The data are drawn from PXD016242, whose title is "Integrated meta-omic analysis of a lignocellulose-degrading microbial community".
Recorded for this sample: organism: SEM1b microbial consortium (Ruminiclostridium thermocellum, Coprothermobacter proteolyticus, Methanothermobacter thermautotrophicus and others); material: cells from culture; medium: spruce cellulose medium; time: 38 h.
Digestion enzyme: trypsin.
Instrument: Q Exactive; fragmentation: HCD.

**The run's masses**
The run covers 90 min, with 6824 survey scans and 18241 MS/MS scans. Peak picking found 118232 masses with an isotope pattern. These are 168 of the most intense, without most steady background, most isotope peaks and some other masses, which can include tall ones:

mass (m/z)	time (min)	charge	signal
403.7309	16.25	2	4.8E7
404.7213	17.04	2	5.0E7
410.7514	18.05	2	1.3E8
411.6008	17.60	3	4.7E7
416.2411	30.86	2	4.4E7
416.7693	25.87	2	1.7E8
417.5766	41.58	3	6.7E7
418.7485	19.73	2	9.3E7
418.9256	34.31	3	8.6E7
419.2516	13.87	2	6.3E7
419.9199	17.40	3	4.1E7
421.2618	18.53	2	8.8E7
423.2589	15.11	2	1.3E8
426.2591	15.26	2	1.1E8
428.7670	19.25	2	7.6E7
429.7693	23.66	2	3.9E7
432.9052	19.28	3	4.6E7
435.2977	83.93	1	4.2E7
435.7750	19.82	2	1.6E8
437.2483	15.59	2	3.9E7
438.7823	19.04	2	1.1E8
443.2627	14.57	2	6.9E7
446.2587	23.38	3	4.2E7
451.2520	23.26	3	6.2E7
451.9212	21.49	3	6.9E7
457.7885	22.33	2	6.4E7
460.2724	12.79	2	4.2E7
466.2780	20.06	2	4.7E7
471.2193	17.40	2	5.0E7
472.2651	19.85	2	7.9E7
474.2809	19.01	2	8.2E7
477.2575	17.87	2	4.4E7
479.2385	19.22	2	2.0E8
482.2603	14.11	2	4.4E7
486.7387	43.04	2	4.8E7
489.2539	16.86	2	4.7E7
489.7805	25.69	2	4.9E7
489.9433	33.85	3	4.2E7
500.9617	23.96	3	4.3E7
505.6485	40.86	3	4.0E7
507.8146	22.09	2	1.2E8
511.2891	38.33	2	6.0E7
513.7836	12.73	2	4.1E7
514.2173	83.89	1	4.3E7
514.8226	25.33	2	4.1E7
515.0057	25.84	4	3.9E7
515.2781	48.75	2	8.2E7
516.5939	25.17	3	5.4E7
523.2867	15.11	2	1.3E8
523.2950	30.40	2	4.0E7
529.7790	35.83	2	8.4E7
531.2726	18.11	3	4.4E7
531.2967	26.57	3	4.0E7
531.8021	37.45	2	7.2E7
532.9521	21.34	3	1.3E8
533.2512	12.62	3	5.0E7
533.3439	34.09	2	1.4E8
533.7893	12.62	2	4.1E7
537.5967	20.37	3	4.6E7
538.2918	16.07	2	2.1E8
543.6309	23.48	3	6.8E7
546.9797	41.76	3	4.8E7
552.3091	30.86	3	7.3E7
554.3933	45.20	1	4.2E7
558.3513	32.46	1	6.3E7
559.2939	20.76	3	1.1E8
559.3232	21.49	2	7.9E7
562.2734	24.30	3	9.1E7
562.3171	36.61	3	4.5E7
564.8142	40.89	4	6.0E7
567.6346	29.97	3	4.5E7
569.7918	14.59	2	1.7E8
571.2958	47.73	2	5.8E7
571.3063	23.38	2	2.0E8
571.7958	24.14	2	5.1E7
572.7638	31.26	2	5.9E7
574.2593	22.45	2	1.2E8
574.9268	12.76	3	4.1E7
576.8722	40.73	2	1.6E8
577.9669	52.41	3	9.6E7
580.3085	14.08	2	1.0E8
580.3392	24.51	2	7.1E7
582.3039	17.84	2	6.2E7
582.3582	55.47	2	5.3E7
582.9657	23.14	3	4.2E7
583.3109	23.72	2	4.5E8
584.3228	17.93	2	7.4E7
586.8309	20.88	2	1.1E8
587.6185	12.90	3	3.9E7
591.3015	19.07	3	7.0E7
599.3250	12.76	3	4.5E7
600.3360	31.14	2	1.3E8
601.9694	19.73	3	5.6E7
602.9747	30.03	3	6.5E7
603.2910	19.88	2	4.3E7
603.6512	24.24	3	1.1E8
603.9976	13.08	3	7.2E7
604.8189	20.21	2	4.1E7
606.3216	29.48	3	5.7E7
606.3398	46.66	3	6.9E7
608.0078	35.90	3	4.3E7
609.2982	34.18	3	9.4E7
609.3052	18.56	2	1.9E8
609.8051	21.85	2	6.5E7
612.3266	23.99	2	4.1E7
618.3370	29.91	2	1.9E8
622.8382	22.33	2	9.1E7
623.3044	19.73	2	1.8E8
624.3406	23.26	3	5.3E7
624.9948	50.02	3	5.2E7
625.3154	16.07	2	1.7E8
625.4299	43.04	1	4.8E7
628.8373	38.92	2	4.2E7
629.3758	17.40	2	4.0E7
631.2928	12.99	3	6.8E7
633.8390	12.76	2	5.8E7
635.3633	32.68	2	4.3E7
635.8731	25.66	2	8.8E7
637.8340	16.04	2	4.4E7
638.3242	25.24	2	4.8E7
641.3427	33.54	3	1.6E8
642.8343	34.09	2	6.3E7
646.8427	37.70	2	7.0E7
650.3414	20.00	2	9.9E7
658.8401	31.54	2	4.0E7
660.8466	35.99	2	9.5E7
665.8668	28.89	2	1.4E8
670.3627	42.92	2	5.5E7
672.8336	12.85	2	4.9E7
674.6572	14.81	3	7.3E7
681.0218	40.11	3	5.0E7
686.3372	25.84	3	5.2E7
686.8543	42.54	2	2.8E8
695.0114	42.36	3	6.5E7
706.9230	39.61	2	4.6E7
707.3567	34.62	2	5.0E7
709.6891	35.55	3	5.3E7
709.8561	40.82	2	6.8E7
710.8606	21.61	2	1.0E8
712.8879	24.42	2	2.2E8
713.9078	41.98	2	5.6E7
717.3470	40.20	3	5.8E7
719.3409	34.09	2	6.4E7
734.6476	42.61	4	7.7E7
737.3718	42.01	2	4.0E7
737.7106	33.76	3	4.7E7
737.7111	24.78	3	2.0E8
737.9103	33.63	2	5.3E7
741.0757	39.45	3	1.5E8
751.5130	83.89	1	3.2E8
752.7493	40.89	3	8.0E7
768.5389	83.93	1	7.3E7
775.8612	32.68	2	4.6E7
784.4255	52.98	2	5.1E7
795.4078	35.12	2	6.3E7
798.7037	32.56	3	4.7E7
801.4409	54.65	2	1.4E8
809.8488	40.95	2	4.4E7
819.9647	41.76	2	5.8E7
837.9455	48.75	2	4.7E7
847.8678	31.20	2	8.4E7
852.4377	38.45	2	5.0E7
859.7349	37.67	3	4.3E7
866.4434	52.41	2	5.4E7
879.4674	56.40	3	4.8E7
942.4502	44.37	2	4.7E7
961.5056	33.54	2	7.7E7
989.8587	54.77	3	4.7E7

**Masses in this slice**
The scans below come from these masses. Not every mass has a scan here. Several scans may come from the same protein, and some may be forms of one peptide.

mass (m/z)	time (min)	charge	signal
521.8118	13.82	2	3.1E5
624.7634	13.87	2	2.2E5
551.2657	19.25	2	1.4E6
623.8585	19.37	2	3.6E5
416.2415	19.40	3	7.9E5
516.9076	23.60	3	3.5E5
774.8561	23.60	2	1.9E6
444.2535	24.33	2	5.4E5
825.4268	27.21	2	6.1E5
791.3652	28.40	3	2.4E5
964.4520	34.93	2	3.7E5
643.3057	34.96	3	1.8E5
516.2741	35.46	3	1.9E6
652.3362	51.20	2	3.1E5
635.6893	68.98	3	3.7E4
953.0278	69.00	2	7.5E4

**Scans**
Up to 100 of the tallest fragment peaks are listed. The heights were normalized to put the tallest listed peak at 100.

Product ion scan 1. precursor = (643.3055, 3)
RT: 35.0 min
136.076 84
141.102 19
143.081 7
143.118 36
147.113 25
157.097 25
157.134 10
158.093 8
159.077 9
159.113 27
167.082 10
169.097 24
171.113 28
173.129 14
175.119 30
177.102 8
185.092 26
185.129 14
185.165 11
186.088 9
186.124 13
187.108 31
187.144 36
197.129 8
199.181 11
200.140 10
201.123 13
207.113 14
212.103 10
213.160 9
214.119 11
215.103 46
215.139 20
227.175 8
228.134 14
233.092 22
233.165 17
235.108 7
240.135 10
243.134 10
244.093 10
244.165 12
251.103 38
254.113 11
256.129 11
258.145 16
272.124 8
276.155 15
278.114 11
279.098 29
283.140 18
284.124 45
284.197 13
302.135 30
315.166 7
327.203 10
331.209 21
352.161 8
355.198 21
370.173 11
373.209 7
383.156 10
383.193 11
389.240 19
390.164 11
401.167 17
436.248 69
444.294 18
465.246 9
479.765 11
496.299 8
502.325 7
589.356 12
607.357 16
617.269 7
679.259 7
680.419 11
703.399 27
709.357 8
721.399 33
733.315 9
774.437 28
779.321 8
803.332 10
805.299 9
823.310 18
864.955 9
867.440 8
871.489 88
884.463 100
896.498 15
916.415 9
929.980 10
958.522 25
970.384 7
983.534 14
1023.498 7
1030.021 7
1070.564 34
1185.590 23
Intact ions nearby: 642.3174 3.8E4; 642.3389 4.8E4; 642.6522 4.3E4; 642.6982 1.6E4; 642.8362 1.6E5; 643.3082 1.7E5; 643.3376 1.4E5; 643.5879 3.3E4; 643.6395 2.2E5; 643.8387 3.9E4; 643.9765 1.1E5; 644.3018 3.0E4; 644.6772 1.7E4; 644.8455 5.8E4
Peak annotations: 136.076 -> Y immonium, 147.113 -> y1, 251.103 -> a2, 254.113 -> PSS-H2O internal, 256.129 -> SPA internal, 258.145 -> y2-H2O, 272.124 -> PSS internal, 276.155 -> y2, 279.098 -> b2, 283.140 -> PAN internal, 315.166 -> NSI internal, 370.173 -> SPAN internal, 389.240 -> y3, 401.167 -> PSSE internal, 436.248 -> y8(2+), 479.765 -> y9(2+), 502.325 -> y4, 589.356 -> y5, 679.259 -> b6, 703.399 -> y6, 774.437 -> y7, 805.299 -> b8-H2O, 823.310 -> b8, 871.489 -> y8, 958.522 -> y9, 970.384 -> b9
Rank 1: YDPSSESGFSPANSILEK
ID confidence: 99%
Protein: Beta-glucosidase A (bglA, P26208, Acetivibrio thermocellus)
Likely interfering peptide: VDSVYNYLGVR (2+, m/z 642.84): 175.119 -> y1, 215.103 -> b2, 302.135 -> b3, 331.209 -> y3, 444.294 -> y4, 607.357 -> y5, 721.399 -> y6, 884.463 -> y7, 983.534 -> y8, 1070.564 -> y9, 1185.590 -> y10

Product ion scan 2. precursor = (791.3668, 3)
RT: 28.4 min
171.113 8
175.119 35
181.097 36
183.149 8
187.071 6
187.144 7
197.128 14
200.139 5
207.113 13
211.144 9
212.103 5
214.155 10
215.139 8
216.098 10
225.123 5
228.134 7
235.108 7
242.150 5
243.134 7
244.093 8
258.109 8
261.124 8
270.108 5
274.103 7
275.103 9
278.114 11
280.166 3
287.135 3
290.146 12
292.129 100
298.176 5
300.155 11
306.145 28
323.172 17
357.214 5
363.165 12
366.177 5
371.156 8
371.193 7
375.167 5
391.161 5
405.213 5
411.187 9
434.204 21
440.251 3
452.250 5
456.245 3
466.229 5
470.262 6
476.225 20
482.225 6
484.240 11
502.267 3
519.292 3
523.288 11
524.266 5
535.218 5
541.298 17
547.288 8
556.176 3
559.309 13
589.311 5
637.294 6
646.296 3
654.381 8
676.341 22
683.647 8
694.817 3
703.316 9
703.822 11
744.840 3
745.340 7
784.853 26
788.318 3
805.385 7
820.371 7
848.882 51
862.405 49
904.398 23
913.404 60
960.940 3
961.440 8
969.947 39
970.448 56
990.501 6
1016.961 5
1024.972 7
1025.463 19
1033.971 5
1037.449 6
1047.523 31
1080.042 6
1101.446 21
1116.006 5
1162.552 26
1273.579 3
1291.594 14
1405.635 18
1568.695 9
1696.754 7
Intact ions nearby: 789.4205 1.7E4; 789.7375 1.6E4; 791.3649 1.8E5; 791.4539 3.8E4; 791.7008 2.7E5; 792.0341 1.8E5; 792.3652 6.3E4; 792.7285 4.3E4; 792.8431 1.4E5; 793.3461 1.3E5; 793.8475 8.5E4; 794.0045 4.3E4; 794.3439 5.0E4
Peak annotations: 175.119 -> y1, 187.071 -> EG internal, 207.113 -> AY-CO internal, 214.155 -> QI-CO internal, 215.139 -> IE-CO internal, 216.098 -> NE-CO internal, 225.123 -> IE-H2O internal, 235.108 -> AY internal, 242.150 -> QI internal, 243.134 -> IE internal, 244.093 -> NE internal, 258.109 -> EGA internal, 274.103 -> GES internal, 278.114 -> YN internal, 290.146 -> y2, 292.129 -> YQ internal, 300.155 -> IEG internal, 306.145 -> b3, 363.165 -> AYQ internal, 371.193 -> QIE internal, 405.213 -> YQI internal, 434.204 -> b4, 476.225 -> y3, 519.292 -> a5, 524.266 -> y9(2+), 547.288 -> b5, 589.311 -> y4, 637.294 -> y11-H2O(2+), 646.296 -> y11(2+), 703.316 -> y12(2+), 703.822 -> y12(2+) M+1, 784.853 -> y13(2+), 805.385 -> y6, 820.371 -> y14(2+), 848.882 -> b16(2+), 862.405 -> y7, 904.398 -> y16-H2O(2+), 913.404 -> y16(2+), 960.940 -> y17-H2O(2+), 961.440 -> y17-NH3(2+), 969.947 -> y17(2+), 970.448 -> y17(2+) M+1, 990.501 -> y8, 1024.972 -> y18-H2O(2+), 1025.463 -> y18-NH3(2+), 1033.971 -> y18(2+), 1047.523 -> y9, 1162.552 -> y10, 1273.579 -> y11-H2O, 1291.594 -> y11, 1405.635 -> y12, 1568.695 -> y13, 1696.754 -> b16
Rank 1: AAYQIEGAYNEDGKGESIWDR
ID confidence: 99%
Protein: Beta-glucosidase A (bglA, P26208, Acetivibrio thermocellus)

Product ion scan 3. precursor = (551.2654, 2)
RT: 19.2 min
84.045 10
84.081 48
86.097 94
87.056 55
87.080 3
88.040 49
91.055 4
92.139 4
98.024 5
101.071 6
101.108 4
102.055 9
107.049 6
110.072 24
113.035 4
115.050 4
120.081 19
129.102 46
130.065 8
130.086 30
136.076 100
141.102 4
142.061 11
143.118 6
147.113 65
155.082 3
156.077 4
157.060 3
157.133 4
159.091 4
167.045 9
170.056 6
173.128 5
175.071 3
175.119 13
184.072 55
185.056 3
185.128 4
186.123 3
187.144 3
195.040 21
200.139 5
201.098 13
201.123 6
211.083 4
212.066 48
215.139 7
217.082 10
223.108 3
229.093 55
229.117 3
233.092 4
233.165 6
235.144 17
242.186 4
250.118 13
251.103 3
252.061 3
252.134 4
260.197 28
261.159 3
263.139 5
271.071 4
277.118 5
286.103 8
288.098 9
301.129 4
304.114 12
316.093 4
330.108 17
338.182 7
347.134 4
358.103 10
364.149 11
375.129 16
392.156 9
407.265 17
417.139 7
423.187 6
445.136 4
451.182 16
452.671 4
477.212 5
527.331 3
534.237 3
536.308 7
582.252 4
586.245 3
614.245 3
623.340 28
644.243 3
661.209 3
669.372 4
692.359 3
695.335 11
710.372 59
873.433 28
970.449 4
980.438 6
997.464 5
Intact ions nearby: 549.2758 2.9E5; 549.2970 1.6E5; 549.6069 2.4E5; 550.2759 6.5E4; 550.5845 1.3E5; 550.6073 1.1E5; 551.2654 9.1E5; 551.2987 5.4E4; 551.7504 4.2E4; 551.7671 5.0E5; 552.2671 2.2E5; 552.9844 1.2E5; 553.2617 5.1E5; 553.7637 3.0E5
Peak annotations: 84.045 -> E-H2O immonium, 84.081 -> K-NH3 immonium, 86.097 -> L/I immonium, 87.056 -> a1, 101.108 -> K immonium, 102.055 -> E immonium, 120.081 -> F immonium, 129.102 -> y1-H2O, 130.086 -> y1-NH3, 136.076 -> Y immonium, 147.113 -> y1, 157.060 -> SS-H2O internal, 175.071 -> SS internal, 201.098 -> a2, 211.083 -> b2-H2O, 212.066 -> b2-NH3, 217.082 -> SE internal, 223.108 -> YS-CO internal, 229.093 -> b2, 233.092 -> YS-H2O internal, 233.165 -> FI-CO internal, 242.186 -> y2-H2O, 251.103 -> YS internal, 260.197 -> y2, 261.159 -> FI internal, 277.118 -> EF internal, 286.103 -> SSE-H2O internal, 304.114 -> SSE internal, 364.149 -> SEF internal, 375.129 -> b3-NH3, 392.156 -> b3, 407.265 -> y3, 451.182 -> SSEF internal, 536.308 -> y4, 623.340 -> y5, 692.359 -> y6-H2O, 710.372 -> y6, 873.433 -> y7, 970.449 -> y8-NH3
Rank 1: NNYSSEFIK
ID confidence: 99%
Protein: Beta-glucosidase A (bglA, P26208, Acetivibrio thermocellus)

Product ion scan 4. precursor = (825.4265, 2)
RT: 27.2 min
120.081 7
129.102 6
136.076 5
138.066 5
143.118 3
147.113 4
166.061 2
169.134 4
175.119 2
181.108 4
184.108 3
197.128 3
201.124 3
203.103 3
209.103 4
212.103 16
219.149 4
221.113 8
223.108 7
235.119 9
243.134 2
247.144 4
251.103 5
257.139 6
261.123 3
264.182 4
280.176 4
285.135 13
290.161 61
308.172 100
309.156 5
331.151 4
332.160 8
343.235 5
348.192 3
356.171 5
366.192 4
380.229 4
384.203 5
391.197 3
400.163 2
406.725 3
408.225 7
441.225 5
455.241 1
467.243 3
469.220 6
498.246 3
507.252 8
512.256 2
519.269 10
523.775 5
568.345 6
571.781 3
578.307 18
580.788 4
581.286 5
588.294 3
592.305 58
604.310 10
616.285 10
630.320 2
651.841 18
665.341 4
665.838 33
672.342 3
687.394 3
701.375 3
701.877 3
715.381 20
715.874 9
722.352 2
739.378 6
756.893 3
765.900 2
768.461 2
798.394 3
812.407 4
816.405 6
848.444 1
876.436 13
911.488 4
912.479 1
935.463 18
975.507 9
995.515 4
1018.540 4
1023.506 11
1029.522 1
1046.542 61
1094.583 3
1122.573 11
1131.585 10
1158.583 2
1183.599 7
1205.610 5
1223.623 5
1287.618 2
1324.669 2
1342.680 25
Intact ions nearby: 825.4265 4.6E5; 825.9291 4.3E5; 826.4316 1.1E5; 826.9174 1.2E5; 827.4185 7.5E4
Peak annotations: no assignments
Rank 1: not identified

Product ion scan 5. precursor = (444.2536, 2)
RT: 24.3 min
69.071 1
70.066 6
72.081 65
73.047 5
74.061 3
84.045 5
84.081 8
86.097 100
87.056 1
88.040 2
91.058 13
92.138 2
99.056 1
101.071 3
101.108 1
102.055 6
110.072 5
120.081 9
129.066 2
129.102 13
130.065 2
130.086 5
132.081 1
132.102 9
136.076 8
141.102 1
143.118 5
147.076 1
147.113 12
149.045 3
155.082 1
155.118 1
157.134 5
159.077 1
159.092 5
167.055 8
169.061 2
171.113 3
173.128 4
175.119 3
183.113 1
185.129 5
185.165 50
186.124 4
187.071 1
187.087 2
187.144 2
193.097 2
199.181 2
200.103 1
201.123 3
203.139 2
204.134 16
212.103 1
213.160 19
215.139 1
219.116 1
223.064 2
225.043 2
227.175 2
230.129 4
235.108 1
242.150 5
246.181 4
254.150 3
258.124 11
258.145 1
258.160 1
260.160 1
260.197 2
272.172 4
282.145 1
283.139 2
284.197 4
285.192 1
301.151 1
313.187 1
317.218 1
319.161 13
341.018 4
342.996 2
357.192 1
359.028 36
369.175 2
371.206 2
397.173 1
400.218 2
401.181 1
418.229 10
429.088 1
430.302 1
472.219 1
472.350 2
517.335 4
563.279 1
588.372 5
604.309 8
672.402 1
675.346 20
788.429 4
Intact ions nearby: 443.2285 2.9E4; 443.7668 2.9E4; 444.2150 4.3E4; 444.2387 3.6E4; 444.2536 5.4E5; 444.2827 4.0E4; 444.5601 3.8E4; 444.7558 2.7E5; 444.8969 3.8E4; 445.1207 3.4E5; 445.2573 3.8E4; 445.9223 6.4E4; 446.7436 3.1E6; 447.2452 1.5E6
Peak annotations: 72.081 -> V immonium, 84.081 -> K-NH3 immonium, 86.097 -> L/I immonium, 88.040 -> D immonium, 101.108 -> K immonium, 129.102 -> y1-H2O, 130.086 -> y1-NH3, 147.113 -> y1, 157.134 -> LA-CO internal, 159.092 -> W immonium, 185.129 -> LA internal, 185.165 -> a2, 186.124 -> y2-H2O, 204.134 -> y2, 213.160 -> b2, 230.129 -> AW-CO internal, 258.124 -> AW internal, 284.197 -> b3, 301.151 -> y3-H2O, 319.161 -> y3, 357.192 -> AWV internal, 371.206 -> LAW internal, 400.218 -> y4-H2O, 401.181 -> WVD internal, 418.229 -> y4, 472.219 -> AWVD internal, 604.309 -> y5, 675.346 -> y6, 788.429 -> y7
Rank 1: VLAWVDGK
ID confidence: 99%
Protein: UDP-galactopyranose mutase (glf, B5Y7Q4, Coprothermobacter proteolyticus)

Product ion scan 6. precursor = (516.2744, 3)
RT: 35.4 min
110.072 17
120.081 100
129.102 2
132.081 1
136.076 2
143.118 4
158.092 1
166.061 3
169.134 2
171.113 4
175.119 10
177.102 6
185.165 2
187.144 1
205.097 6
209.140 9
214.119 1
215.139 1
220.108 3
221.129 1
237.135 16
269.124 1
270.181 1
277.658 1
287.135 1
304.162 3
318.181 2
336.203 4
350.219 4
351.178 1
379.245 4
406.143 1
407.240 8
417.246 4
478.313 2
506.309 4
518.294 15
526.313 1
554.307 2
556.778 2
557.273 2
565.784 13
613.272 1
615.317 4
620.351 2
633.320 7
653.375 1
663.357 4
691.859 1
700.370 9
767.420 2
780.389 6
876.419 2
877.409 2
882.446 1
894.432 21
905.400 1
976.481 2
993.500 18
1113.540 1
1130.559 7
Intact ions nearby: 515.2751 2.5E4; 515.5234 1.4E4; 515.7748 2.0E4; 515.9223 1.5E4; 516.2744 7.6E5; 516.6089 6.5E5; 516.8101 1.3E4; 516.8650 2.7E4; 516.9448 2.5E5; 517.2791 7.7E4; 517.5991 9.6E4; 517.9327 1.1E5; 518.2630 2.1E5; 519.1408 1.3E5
Peak annotations: 110.072 -> H immonium, 120.081 -> F immonium, 143.118 -> GI-CO internal, 158.092 -> y1-NH3, 171.113 -> GI internal, 175.119 -> y1, 177.102 -> a2, 187.144 -> TL-CO internal, 205.097 -> b2, 209.140 -> VH-CO internal, 214.119 -> VN internal, 215.139 -> TL internal, 237.135 -> VH internal, 270.181 -> GIV internal, 277.658 -> b5(2+), 287.135 -> y2-NH3, 304.162 -> y2, 318.181 -> b3, 336.203 -> VHV internal, 350.219 -> IVH internal, 351.178 -> HVN internal, 407.240 -> GIVH internal, 417.246 -> b4, 518.294 -> y4, 526.313 -> a5, 554.307 -> b5, 556.778 -> b10-H2O(2+), 557.273 -> b10-NH3(2+), 565.784 -> b10(2+), 615.317 -> y10(2+), 633.320 -> y5, 653.375 -> b6, 691.859 -> y12-NH3(2+), 700.370 -> y12(2+), 767.420 -> b7, 780.389 -> y6, 876.419 -> y7-H2O, 877.409 -> y7-NH3, 894.432 -> y7, 976.481 -> y8-NH3, 993.500 -> y8, 1113.540 -> b10-NH3, 1130.559 -> b10
Rank 1: FGIVHVNFDTLER
ID confidence: 99%
Protein: Beta-glucosidase A (bglA, P26208, Acetivibrio thermocellus)

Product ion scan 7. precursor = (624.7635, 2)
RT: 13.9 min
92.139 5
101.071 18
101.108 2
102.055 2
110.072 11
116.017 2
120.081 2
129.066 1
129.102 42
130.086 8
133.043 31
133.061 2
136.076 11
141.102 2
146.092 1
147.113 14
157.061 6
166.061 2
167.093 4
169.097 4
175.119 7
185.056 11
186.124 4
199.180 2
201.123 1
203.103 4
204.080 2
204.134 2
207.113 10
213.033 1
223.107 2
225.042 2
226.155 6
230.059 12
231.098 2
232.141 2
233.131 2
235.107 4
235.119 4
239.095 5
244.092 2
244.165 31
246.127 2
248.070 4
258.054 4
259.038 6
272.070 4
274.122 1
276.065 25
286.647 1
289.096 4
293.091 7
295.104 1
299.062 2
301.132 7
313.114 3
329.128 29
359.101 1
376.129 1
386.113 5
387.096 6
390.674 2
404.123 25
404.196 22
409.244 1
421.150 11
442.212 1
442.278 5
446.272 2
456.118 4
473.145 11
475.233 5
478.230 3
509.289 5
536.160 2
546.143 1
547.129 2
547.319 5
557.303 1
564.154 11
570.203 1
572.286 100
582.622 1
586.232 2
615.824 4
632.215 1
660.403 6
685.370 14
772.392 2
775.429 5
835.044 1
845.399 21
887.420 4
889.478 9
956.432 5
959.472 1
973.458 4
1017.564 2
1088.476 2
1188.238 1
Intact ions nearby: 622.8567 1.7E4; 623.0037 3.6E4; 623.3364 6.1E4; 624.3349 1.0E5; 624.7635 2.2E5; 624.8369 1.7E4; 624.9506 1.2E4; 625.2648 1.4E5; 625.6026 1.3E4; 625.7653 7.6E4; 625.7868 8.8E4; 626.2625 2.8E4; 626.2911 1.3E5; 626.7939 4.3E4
Peak annotations: 101.071 -> Q immonium, 101.108 -> K immonium, 129.102 -> y1-H2O, 130.086 -> y1-NH3, 133.043 -> a1, 141.102 -> PA-CO internal, 147.113 -> y1, 169.097 -> PA internal, 226.155 -> y2-H2O, 244.092 -> DQ internal, 244.165 -> y2, 246.127 -> C[+57.0215]I-CO internal, 248.070 -> a2, 258.054 -> b2-H2O, 274.122 -> C[+57.0215]I internal, 276.065 -> b2, 286.647 -> y5(2+), 289.096 -> QC[+57.0215] internal, 329.128 -> PAC[+57.0215] internal, 376.129 -> a3, 386.113 -> b3-H2O, 387.096 -> b3-NH3, 404.123 -> b3, 404.196 -> y3, 442.212 -> C[+57.0215]IPA internal, 475.233 -> y4, 536.160 -> a4, 546.143 -> b4-H2O, 547.129 -> b4-NH3, 564.154 -> b4, 572.286 -> y5, 685.370 -> y6, 845.399 -> y7, 956.432 -> y8-NH3, 973.458 -> y8, 1088.476 -> y9
Rank 1: C[+57.0215]DQC[+57.0215]IPAC[+57.0215]PK
ID confidence: 99%
Protein: Polyferredoxin protein MvhB (mvhB, Q50784, Methanothermobacter thermautotrophicus)

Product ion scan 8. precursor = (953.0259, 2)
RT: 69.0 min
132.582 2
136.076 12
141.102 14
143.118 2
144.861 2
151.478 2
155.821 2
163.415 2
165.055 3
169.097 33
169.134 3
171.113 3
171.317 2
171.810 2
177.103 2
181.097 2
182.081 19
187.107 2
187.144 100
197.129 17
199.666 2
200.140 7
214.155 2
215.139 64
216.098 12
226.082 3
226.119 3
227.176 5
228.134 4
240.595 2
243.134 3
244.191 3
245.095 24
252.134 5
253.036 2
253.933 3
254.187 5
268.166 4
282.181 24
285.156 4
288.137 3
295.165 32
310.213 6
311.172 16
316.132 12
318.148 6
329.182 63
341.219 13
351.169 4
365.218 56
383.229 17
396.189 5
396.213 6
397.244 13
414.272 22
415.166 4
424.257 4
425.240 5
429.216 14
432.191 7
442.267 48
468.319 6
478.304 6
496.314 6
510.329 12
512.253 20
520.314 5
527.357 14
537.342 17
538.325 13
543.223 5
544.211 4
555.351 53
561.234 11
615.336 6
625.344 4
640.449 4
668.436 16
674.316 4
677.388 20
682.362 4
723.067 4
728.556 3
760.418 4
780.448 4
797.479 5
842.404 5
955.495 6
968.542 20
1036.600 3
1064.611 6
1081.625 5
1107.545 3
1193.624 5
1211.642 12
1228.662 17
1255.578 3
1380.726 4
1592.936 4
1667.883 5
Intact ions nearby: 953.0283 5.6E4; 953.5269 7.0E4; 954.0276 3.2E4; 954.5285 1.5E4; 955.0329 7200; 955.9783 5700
Peak annotations: 136.076 -> Y immonium, 141.102 -> PA-CO internal, 143.118 -> GI-CO internal, 169.097 -> PA internal, 171.113 -> GI internal, 182.081 -> y1, 187.144 -> a2, 197.129 -> b2-H2O, 200.140 -> NL-CO internal, 215.139 -> b2, 216.098 -> TN internal, 227.176 -> LL internal, 228.134 -> NL internal, 243.134 -> LE internal, 245.095 -> M[+15.9949]P internal, 282.181 -> PAI internal, 285.156 -> NGI internal, 295.165 -> y2, 311.172 -> b3-H2O, 316.132 -> M[+15.9949]PA internal, 318.148 -> GIM[+15.9949] internal, 329.182 -> b3, 341.219 -> NLL internal, 383.229 -> PAIT internal, 396.213 -> y3, 414.272 -> a4, 424.257 -> b4-H2O, 425.240 -> b4-NH3, 429.216 -> IM[+15.9949]PA internal, 432.191 -> NGIM[+15.9949] internal, 442.267 -> b4, 496.314 -> PAITL internal, 527.357 -> a5, 537.342 -> b5-H2O, 538.325 -> b5-NH3, 555.351 -> b5, 668.436 -> b6, 677.388 -> y6, 780.448 -> b7-NH3, 797.479 -> b7, 968.542 -> b9, 1081.625 -> b10, 1211.642 -> b11-NH3, 1228.662 -> b11
Rank 1: LTNLLLENGIM[+15.9949]PAITLY
ID confidence: 99%
Protein: Beta-glucosidase A (bglA, P26208, Acetivibrio thermocellus)

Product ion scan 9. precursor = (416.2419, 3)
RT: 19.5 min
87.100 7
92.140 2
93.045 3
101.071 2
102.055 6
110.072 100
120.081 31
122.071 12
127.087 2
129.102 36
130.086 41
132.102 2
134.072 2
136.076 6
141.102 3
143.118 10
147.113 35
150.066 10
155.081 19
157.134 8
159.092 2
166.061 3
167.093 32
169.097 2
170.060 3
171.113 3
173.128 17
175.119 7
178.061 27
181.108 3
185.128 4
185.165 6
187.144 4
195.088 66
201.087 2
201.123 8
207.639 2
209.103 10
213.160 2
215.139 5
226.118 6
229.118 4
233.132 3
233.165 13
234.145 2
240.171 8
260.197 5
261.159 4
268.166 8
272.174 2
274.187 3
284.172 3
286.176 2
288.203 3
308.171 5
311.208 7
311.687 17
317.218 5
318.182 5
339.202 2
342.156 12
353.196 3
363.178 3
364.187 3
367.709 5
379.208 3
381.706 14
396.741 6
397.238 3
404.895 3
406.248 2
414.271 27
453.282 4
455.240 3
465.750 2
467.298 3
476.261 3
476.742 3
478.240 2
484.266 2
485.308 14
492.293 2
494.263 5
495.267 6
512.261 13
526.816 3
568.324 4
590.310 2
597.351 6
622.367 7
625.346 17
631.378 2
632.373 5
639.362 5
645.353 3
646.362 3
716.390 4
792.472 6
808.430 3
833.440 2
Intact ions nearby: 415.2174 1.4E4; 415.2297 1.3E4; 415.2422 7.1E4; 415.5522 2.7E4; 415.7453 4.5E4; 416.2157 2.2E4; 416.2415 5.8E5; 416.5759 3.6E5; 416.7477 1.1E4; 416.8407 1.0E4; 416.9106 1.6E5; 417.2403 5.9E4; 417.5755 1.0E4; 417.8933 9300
Peak annotations: 110.072 -> H immonium, 120.081 -> F immonium, 127.087 -> PG-CO internal, 129.102 -> y1-H2O, 130.086 -> y1-NH3, 141.102 -> AP-CO internal, 143.118 -> LG-CO internal, 147.113 -> y1, 155.081 -> PG internal, 167.093 -> a2, 169.097 -> AP internal, 171.113 -> LG internal, 181.108 -> HA-CO internal, 195.088 -> b2, 207.639 -> y4(2+), 209.103 -> HA internal, 226.118 -> APG internal, 233.165 -> FL-CO internal, 260.197 -> y2, 261.159 -> FL internal, 268.166 -> PGI internal, 308.171 -> GIH internal, 311.687 -> y6(2+), 317.218 -> y3, 318.182 -> FLG internal, 339.202 -> APGI internal, 342.156 -> b3, 363.178 -> HAPG internal, 379.208 -> GIHA internal, 381.706 -> b7(2+), 396.741 -> y8(2+), 414.271 -> y4, 453.282 -> y9(2+), 455.240 -> b4, 465.750 -> b9(2+), 484.266 -> a5, 485.308 -> y5, 494.263 -> b10(2+), 512.261 -> b5, 526.816 -> y10(2+), 597.351 -> a6, 622.367 -> y6, 625.346 -> b6, 792.472 -> y8, 833.440 -> b8
Rank 1: GHFLGIHAPGIK
ID confidence: 99%
Protein: Beta-glucosidase A (bglA, P26208, Acetivibrio thermocellus)

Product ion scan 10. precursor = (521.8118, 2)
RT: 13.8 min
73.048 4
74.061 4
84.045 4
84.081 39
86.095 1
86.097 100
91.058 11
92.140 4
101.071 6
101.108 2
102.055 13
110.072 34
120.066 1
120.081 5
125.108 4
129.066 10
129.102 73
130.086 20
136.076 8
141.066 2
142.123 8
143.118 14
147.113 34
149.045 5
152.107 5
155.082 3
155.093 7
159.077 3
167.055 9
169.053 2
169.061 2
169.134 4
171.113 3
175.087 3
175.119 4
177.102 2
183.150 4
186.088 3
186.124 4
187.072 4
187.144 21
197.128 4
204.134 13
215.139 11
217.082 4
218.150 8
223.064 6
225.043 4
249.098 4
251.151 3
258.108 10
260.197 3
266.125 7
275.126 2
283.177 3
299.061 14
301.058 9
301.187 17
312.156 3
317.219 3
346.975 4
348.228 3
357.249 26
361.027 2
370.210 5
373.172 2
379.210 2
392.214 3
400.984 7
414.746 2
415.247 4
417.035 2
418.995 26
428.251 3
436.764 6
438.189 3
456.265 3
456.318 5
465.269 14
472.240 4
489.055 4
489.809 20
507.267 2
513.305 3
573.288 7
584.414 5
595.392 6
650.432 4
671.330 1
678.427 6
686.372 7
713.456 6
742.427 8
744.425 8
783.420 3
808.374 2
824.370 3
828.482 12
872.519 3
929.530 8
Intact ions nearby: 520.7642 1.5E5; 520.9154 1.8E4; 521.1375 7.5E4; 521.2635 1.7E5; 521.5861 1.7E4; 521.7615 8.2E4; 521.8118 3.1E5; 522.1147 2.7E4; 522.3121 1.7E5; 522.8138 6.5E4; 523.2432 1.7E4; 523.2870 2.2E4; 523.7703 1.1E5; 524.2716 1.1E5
Peak annotations: 74.061 -> T immonium, 84.045 -> E-H2O immonium, 84.081 -> K-NH3 immonium, 86.097 -> L/I immonium, 101.108 -> K immonium, 102.055 -> E immonium, 129.102 -> y1-H2O, 130.086 -> y1-NH3, 147.113 -> y1, 187.144 -> a2, 197.128 -> b2-H2O, 215.139 -> b2, 260.197 -> y2, 312.156 -> b3-H2O, 348.228 -> y6-H2O(2+), 357.249 -> y3, 373.172 -> DEK internal, 392.214 -> b7(2+), 414.746 -> y7(2+), 456.265 -> y8-H2O(2+), 456.318 -> y4, 465.269 -> y8(2+), 472.240 -> DEKV internal, 584.414 -> y5, 686.372 -> b6, 713.456 -> y6, 783.420 -> b7, 828.482 -> y7, 929.530 -> y8
Rank 1: LTDEKVPLK
ID confidence: 99%
Protein: Polyferredoxin protein MvhB (mvhB, Q50784, Methanothermobacter thermautotrophicus)

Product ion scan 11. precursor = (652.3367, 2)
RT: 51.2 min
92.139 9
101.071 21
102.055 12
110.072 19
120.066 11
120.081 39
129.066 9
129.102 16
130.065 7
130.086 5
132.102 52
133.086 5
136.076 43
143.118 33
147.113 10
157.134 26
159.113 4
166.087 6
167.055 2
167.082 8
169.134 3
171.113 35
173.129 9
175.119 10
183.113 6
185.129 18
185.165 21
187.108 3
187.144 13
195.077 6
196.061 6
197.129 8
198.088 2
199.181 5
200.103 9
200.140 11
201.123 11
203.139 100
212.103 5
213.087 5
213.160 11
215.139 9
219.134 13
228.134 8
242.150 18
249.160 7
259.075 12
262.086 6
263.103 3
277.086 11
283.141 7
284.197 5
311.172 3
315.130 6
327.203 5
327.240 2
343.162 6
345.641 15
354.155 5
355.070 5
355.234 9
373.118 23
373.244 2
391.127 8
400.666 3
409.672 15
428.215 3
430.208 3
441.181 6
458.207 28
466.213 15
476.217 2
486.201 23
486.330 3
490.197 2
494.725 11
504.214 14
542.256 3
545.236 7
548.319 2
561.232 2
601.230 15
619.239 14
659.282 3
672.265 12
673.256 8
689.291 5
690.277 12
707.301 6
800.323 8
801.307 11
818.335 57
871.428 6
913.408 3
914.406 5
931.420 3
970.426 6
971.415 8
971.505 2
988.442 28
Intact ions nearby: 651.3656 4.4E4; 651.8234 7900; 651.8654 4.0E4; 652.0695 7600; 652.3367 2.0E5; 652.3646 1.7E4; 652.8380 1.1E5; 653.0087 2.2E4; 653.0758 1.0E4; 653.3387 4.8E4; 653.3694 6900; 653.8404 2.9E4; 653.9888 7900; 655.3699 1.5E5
Peak annotations: 101.071 -> Q immonium, 102.055 -> a1, 132.102 -> y1, 185.129 -> y2-H2O, 203.139 -> y2, 213.087 -> b2-CH4SO, 242.150 -> GIA internal, 259.075 -> b2-H2O, 277.086 -> b2, 284.197 -> IGI internal, 315.130 -> DAQ internal, 343.162 -> NID internal, 355.234 -> y4-H2O, 373.118 -> b3-H2O, 373.244 -> y4, 391.127 -> b3, 428.215 -> IDAQ internal, 476.217 -> a4, 486.201 -> b4-H2O, 486.330 -> y5, 490.197 -> M[+15.9949]NID internal, 504.214 -> b4, 601.230 -> b5-H2O, 619.239 -> b5, 672.265 -> b6-H2O, 673.256 -> b6-NH3, 690.277 -> b6, 800.323 -> b7-H2O, 801.307 -> b7-NH3, 818.335 -> b7, 913.408 -> b8-H2O, 931.420 -> b8, 970.426 -> b9-H2O, 971.415 -> b9-NH3, 988.442 -> b9
Rank 1: EM[+15.9949]NIDAQIGIAL
ID confidence: 99%
Protein: Beta-glucosidase A (bglA, P26208, Acetivibrio thermocellus)

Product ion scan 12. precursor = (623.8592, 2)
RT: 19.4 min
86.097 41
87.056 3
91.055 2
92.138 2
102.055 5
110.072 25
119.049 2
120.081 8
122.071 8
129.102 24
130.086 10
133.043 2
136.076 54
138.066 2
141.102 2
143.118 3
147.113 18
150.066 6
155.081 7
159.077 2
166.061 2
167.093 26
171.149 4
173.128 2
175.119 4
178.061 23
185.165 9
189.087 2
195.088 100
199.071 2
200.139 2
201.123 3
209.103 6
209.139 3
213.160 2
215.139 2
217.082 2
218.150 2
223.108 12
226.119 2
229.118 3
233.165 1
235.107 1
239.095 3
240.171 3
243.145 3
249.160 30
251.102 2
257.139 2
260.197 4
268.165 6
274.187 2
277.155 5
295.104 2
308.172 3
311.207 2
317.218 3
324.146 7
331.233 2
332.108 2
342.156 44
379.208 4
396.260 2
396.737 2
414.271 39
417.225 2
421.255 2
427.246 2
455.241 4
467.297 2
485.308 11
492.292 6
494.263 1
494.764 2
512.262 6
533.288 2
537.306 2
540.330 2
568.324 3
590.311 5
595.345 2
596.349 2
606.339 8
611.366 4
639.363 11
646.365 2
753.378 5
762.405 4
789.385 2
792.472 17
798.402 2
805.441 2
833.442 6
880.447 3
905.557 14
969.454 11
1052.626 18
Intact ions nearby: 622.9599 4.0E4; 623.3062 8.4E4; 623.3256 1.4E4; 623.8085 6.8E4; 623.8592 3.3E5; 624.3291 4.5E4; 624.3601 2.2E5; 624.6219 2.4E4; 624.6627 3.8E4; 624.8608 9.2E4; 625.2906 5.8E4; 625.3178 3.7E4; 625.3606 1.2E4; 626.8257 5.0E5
Same neutral mass as scan 9, at another charge and at about the same time. Recurring here: scan 9's b10(2+), y1, y2, y3, y4, y5, y8 and y8(2+).
Peak annotations: 86.097 -> L/I immonium, 110.072 -> H immonium, 120.081 -> F immonium, 129.102 -> y1-H2O, 130.086 -> y1-NH3, 147.113 -> y1, 155.081 -> PG internal, 167.093 -> a2, 195.088 -> b2, 209.103 -> HA internal, 226.119 -> APG internal, 260.197 -> y2, 268.165 -> PGI internal, 308.172 -> GIH internal, 317.218 -> y3, 324.146 -> b3-H2O, 342.156 -> b3, 379.208 -> GIHA internal, 396.260 -> y4-H2O, 396.737 -> y8(2+), 414.271 -> y4, 417.225 -> b8(2+), 421.255 -> LGIH internal, 427.246 -> a4, 455.241 -> b4, 485.308 -> y5, 494.263 -> b10(2+), 494.764 -> b10(2+) M+1, 512.262 -> b5, 595.345 -> y11(2+), 762.405 -> b7, 792.472 -> y8, 805.441 -> a8, 833.442 -> b8, 905.557 -> y9, 1052.626 -> y10
Rank 1: GHFLGIHAPGIK
ID confidence: 99%
Protein: Beta-glucosidase A (bglA, P26208, Acetivibrio thermocellus)

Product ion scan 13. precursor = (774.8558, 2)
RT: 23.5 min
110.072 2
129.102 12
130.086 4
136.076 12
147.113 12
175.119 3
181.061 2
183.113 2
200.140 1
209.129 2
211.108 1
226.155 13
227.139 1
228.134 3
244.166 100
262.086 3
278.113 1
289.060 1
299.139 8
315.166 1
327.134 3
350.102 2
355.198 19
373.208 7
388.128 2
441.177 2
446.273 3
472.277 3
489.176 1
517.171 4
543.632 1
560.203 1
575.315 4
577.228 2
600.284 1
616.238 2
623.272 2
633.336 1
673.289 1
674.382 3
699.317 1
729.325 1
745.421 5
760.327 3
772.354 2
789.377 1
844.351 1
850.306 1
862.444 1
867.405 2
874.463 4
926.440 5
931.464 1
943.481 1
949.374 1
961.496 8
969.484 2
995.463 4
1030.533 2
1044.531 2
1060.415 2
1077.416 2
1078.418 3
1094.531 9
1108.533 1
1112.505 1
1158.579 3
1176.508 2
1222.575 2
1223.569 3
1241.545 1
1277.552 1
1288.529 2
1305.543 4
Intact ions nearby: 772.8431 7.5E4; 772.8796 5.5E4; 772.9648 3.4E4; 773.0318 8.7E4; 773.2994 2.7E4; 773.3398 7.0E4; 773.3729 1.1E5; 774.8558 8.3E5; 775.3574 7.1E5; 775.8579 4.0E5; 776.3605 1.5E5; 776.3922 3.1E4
Peak annotations: 136.076 -> Y immonium, 175.119 -> y1, 299.139 -> a2, 327.134 -> b2, 441.177 -> b3, 446.273 -> y4, 575.315 -> y5, 674.382 -> y6, 745.421 -> y7, 874.463 -> y8, 943.481 -> y9-H2O, 961.496 -> y9, 1044.531 -> y10-CH4SO, 1108.533 -> y10, 1158.579 -> y11-CH4SO, 1222.575 -> y11, 1223.569 -> y11 M+1
Rank 1: YYNM[+15.9949]SEAVESALR
ID confidence: 99%
Protein: UDP-galactopyranose mutase (glf, B5Y7Q4, Coprothermobacter proteolyticus)

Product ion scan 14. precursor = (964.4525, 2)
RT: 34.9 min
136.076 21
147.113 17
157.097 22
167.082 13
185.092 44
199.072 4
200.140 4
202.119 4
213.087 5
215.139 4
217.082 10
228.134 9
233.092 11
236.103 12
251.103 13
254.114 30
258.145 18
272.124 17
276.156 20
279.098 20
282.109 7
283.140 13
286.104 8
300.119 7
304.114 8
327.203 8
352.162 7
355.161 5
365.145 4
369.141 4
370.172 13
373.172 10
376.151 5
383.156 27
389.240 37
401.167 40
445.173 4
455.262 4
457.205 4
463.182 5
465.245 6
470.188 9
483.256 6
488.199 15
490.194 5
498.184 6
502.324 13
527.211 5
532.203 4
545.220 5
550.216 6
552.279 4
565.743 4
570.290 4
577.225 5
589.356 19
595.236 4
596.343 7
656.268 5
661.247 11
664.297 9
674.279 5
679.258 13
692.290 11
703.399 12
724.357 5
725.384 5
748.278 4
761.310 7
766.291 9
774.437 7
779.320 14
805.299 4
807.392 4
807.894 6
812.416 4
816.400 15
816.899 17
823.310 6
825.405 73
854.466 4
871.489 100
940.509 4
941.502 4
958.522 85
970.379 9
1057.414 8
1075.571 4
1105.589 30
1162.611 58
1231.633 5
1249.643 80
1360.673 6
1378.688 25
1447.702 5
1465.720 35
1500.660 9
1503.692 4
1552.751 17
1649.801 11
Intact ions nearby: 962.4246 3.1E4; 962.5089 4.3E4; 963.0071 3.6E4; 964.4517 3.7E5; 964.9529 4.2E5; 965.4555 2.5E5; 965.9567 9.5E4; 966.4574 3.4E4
Same neutral mass as scan 1, in a different charge state and at about the same time. Recurring here: scan 1's y2, y3, y4, y5, y6, y7, y8 and y9.
Peak annotations: 136.076 -> Y immonium, 147.113 -> y1, 157.097 -> PS-CO internal, 167.082 -> PS-H2O internal, 185.092 -> PS internal, 199.072 -> SE-H2O internal, 213.087 -> DP internal, 217.082 -> SE internal, 251.103 -> a2, 254.114 -> PSS-H2O internal, 258.145 -> y2-H2O, 272.124 -> PSS internal, 276.156 -> y2, 279.098 -> b2, 282.109 -> DPS-H2O internal, 283.140 -> PAN internal, 286.104 -> SSE-H2O internal, 300.119 -> DPS internal, 304.114 -> SSE internal, 370.172 -> SPAN internal, 376.151 -> b3, 389.240 -> y3, 401.167 -> PSSE internal, 445.173 -> b4-H2O, 463.182 -> b4, 483.256 -> PANSI internal, 488.199 -> PSSES internal, 502.324 -> y4, 532.203 -> b5-H2O, 545.220 -> PSSESG internal, 550.216 -> b5, 589.356 -> y5, 596.343 -> PANSIL internal, 661.247 -> b6-H2O, 679.258 -> b6, 703.399 -> y6, 724.357 -> y14-H2O(2+), 748.278 -> b7-H2O, 766.291 -> b7, 774.437 -> y7, 805.299 -> b8-H2O, 816.400 -> y16-H2O(2+), 816.899 -> y16-NH3(2+), 823.310 -> b8, 825.405 -> y16(2+), 854.466 -> y8-NH3, 871.489 -> y8, 940.509 -> y9-H2O, 941.502 -> y9-NH3, 958.522 -> y9, 970.379 -> b9, 1057.414 -> b10, 1105.589 -> y10, 1162.611 -> y11, 1231.633 -> y12-H2O, 1249.643 -> y12, 1360.673 -> y13-H2O, 1378.688 -> y13, 1447.702 -> y14-H2O, 1465.720 -> y14, 1552.751 -> y15, 1649.801 -> y16
Rank 1: YDPSSESGFSPANSILEK
ID confidence: 99%
Protein: Beta-glucosidase A (bglA, P26208, Acetivibrio thermocellus)

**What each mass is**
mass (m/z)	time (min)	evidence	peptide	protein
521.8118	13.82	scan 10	LTDEKVPLK	mvhB
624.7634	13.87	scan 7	C[+57.0215]DQC[+57.0215]IPAC[+57.0215]PK	mvhB
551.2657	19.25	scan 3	NNYSSEFIK	bglA
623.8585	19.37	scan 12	GHFLGIHAPGIK	bglA
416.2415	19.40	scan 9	GHFLGIHAPGIK	bglA
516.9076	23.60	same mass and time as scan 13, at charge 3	YYNM[+15.9949]SEAVESALR	glf
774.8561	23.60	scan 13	YYNM[+15.9949]SEAVESALR	glf
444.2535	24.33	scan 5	VLAWVDGK	glf
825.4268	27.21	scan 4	unassigned	-
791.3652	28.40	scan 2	AAYQIEGAYNEDGKGESIWDR	bglA
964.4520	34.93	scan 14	YDPSSESGFSPANSILEK	bglA
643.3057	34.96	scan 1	YDPSSESGFSPANSILEK	bglA
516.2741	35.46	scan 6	FGIVHVNFDTLER	bglA
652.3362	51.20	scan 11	EM[+15.9949]NIDAQIGIAL	bglA
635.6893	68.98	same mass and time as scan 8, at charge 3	LTNLLLENGIM[+15.9949]PAITLY	bglA
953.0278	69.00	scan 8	LTNLLLENGIM[+15.9949]PAITLY	bglA

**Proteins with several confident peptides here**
- Scans 1, 2, 3, 6, 8, 9, 11, 12 and 14: 7 peptides of Beta-glucosidase A (bglA, P26208, Acetivibrio thermocellus). These scans cover residues 17-37, 104-120, 174-185, 210-221, 294-320 and 418-430 of its 448 residues.
- Scans 5 and 13: 2 peptides of UDP-galactopyranose mutase (glf, B5Y7Q4, Coprothermobacter proteolyticus). These scans cover residues 84-91 and 360-372 of its 379 residues.
- Scans 7 and 10: 2 peptides of Polyferredoxin protein MvhB (mvhB, Q50784, Methanothermobacter thermautotrophicus). These scans cover residues 383-391 and 397-406 of its 412 residues.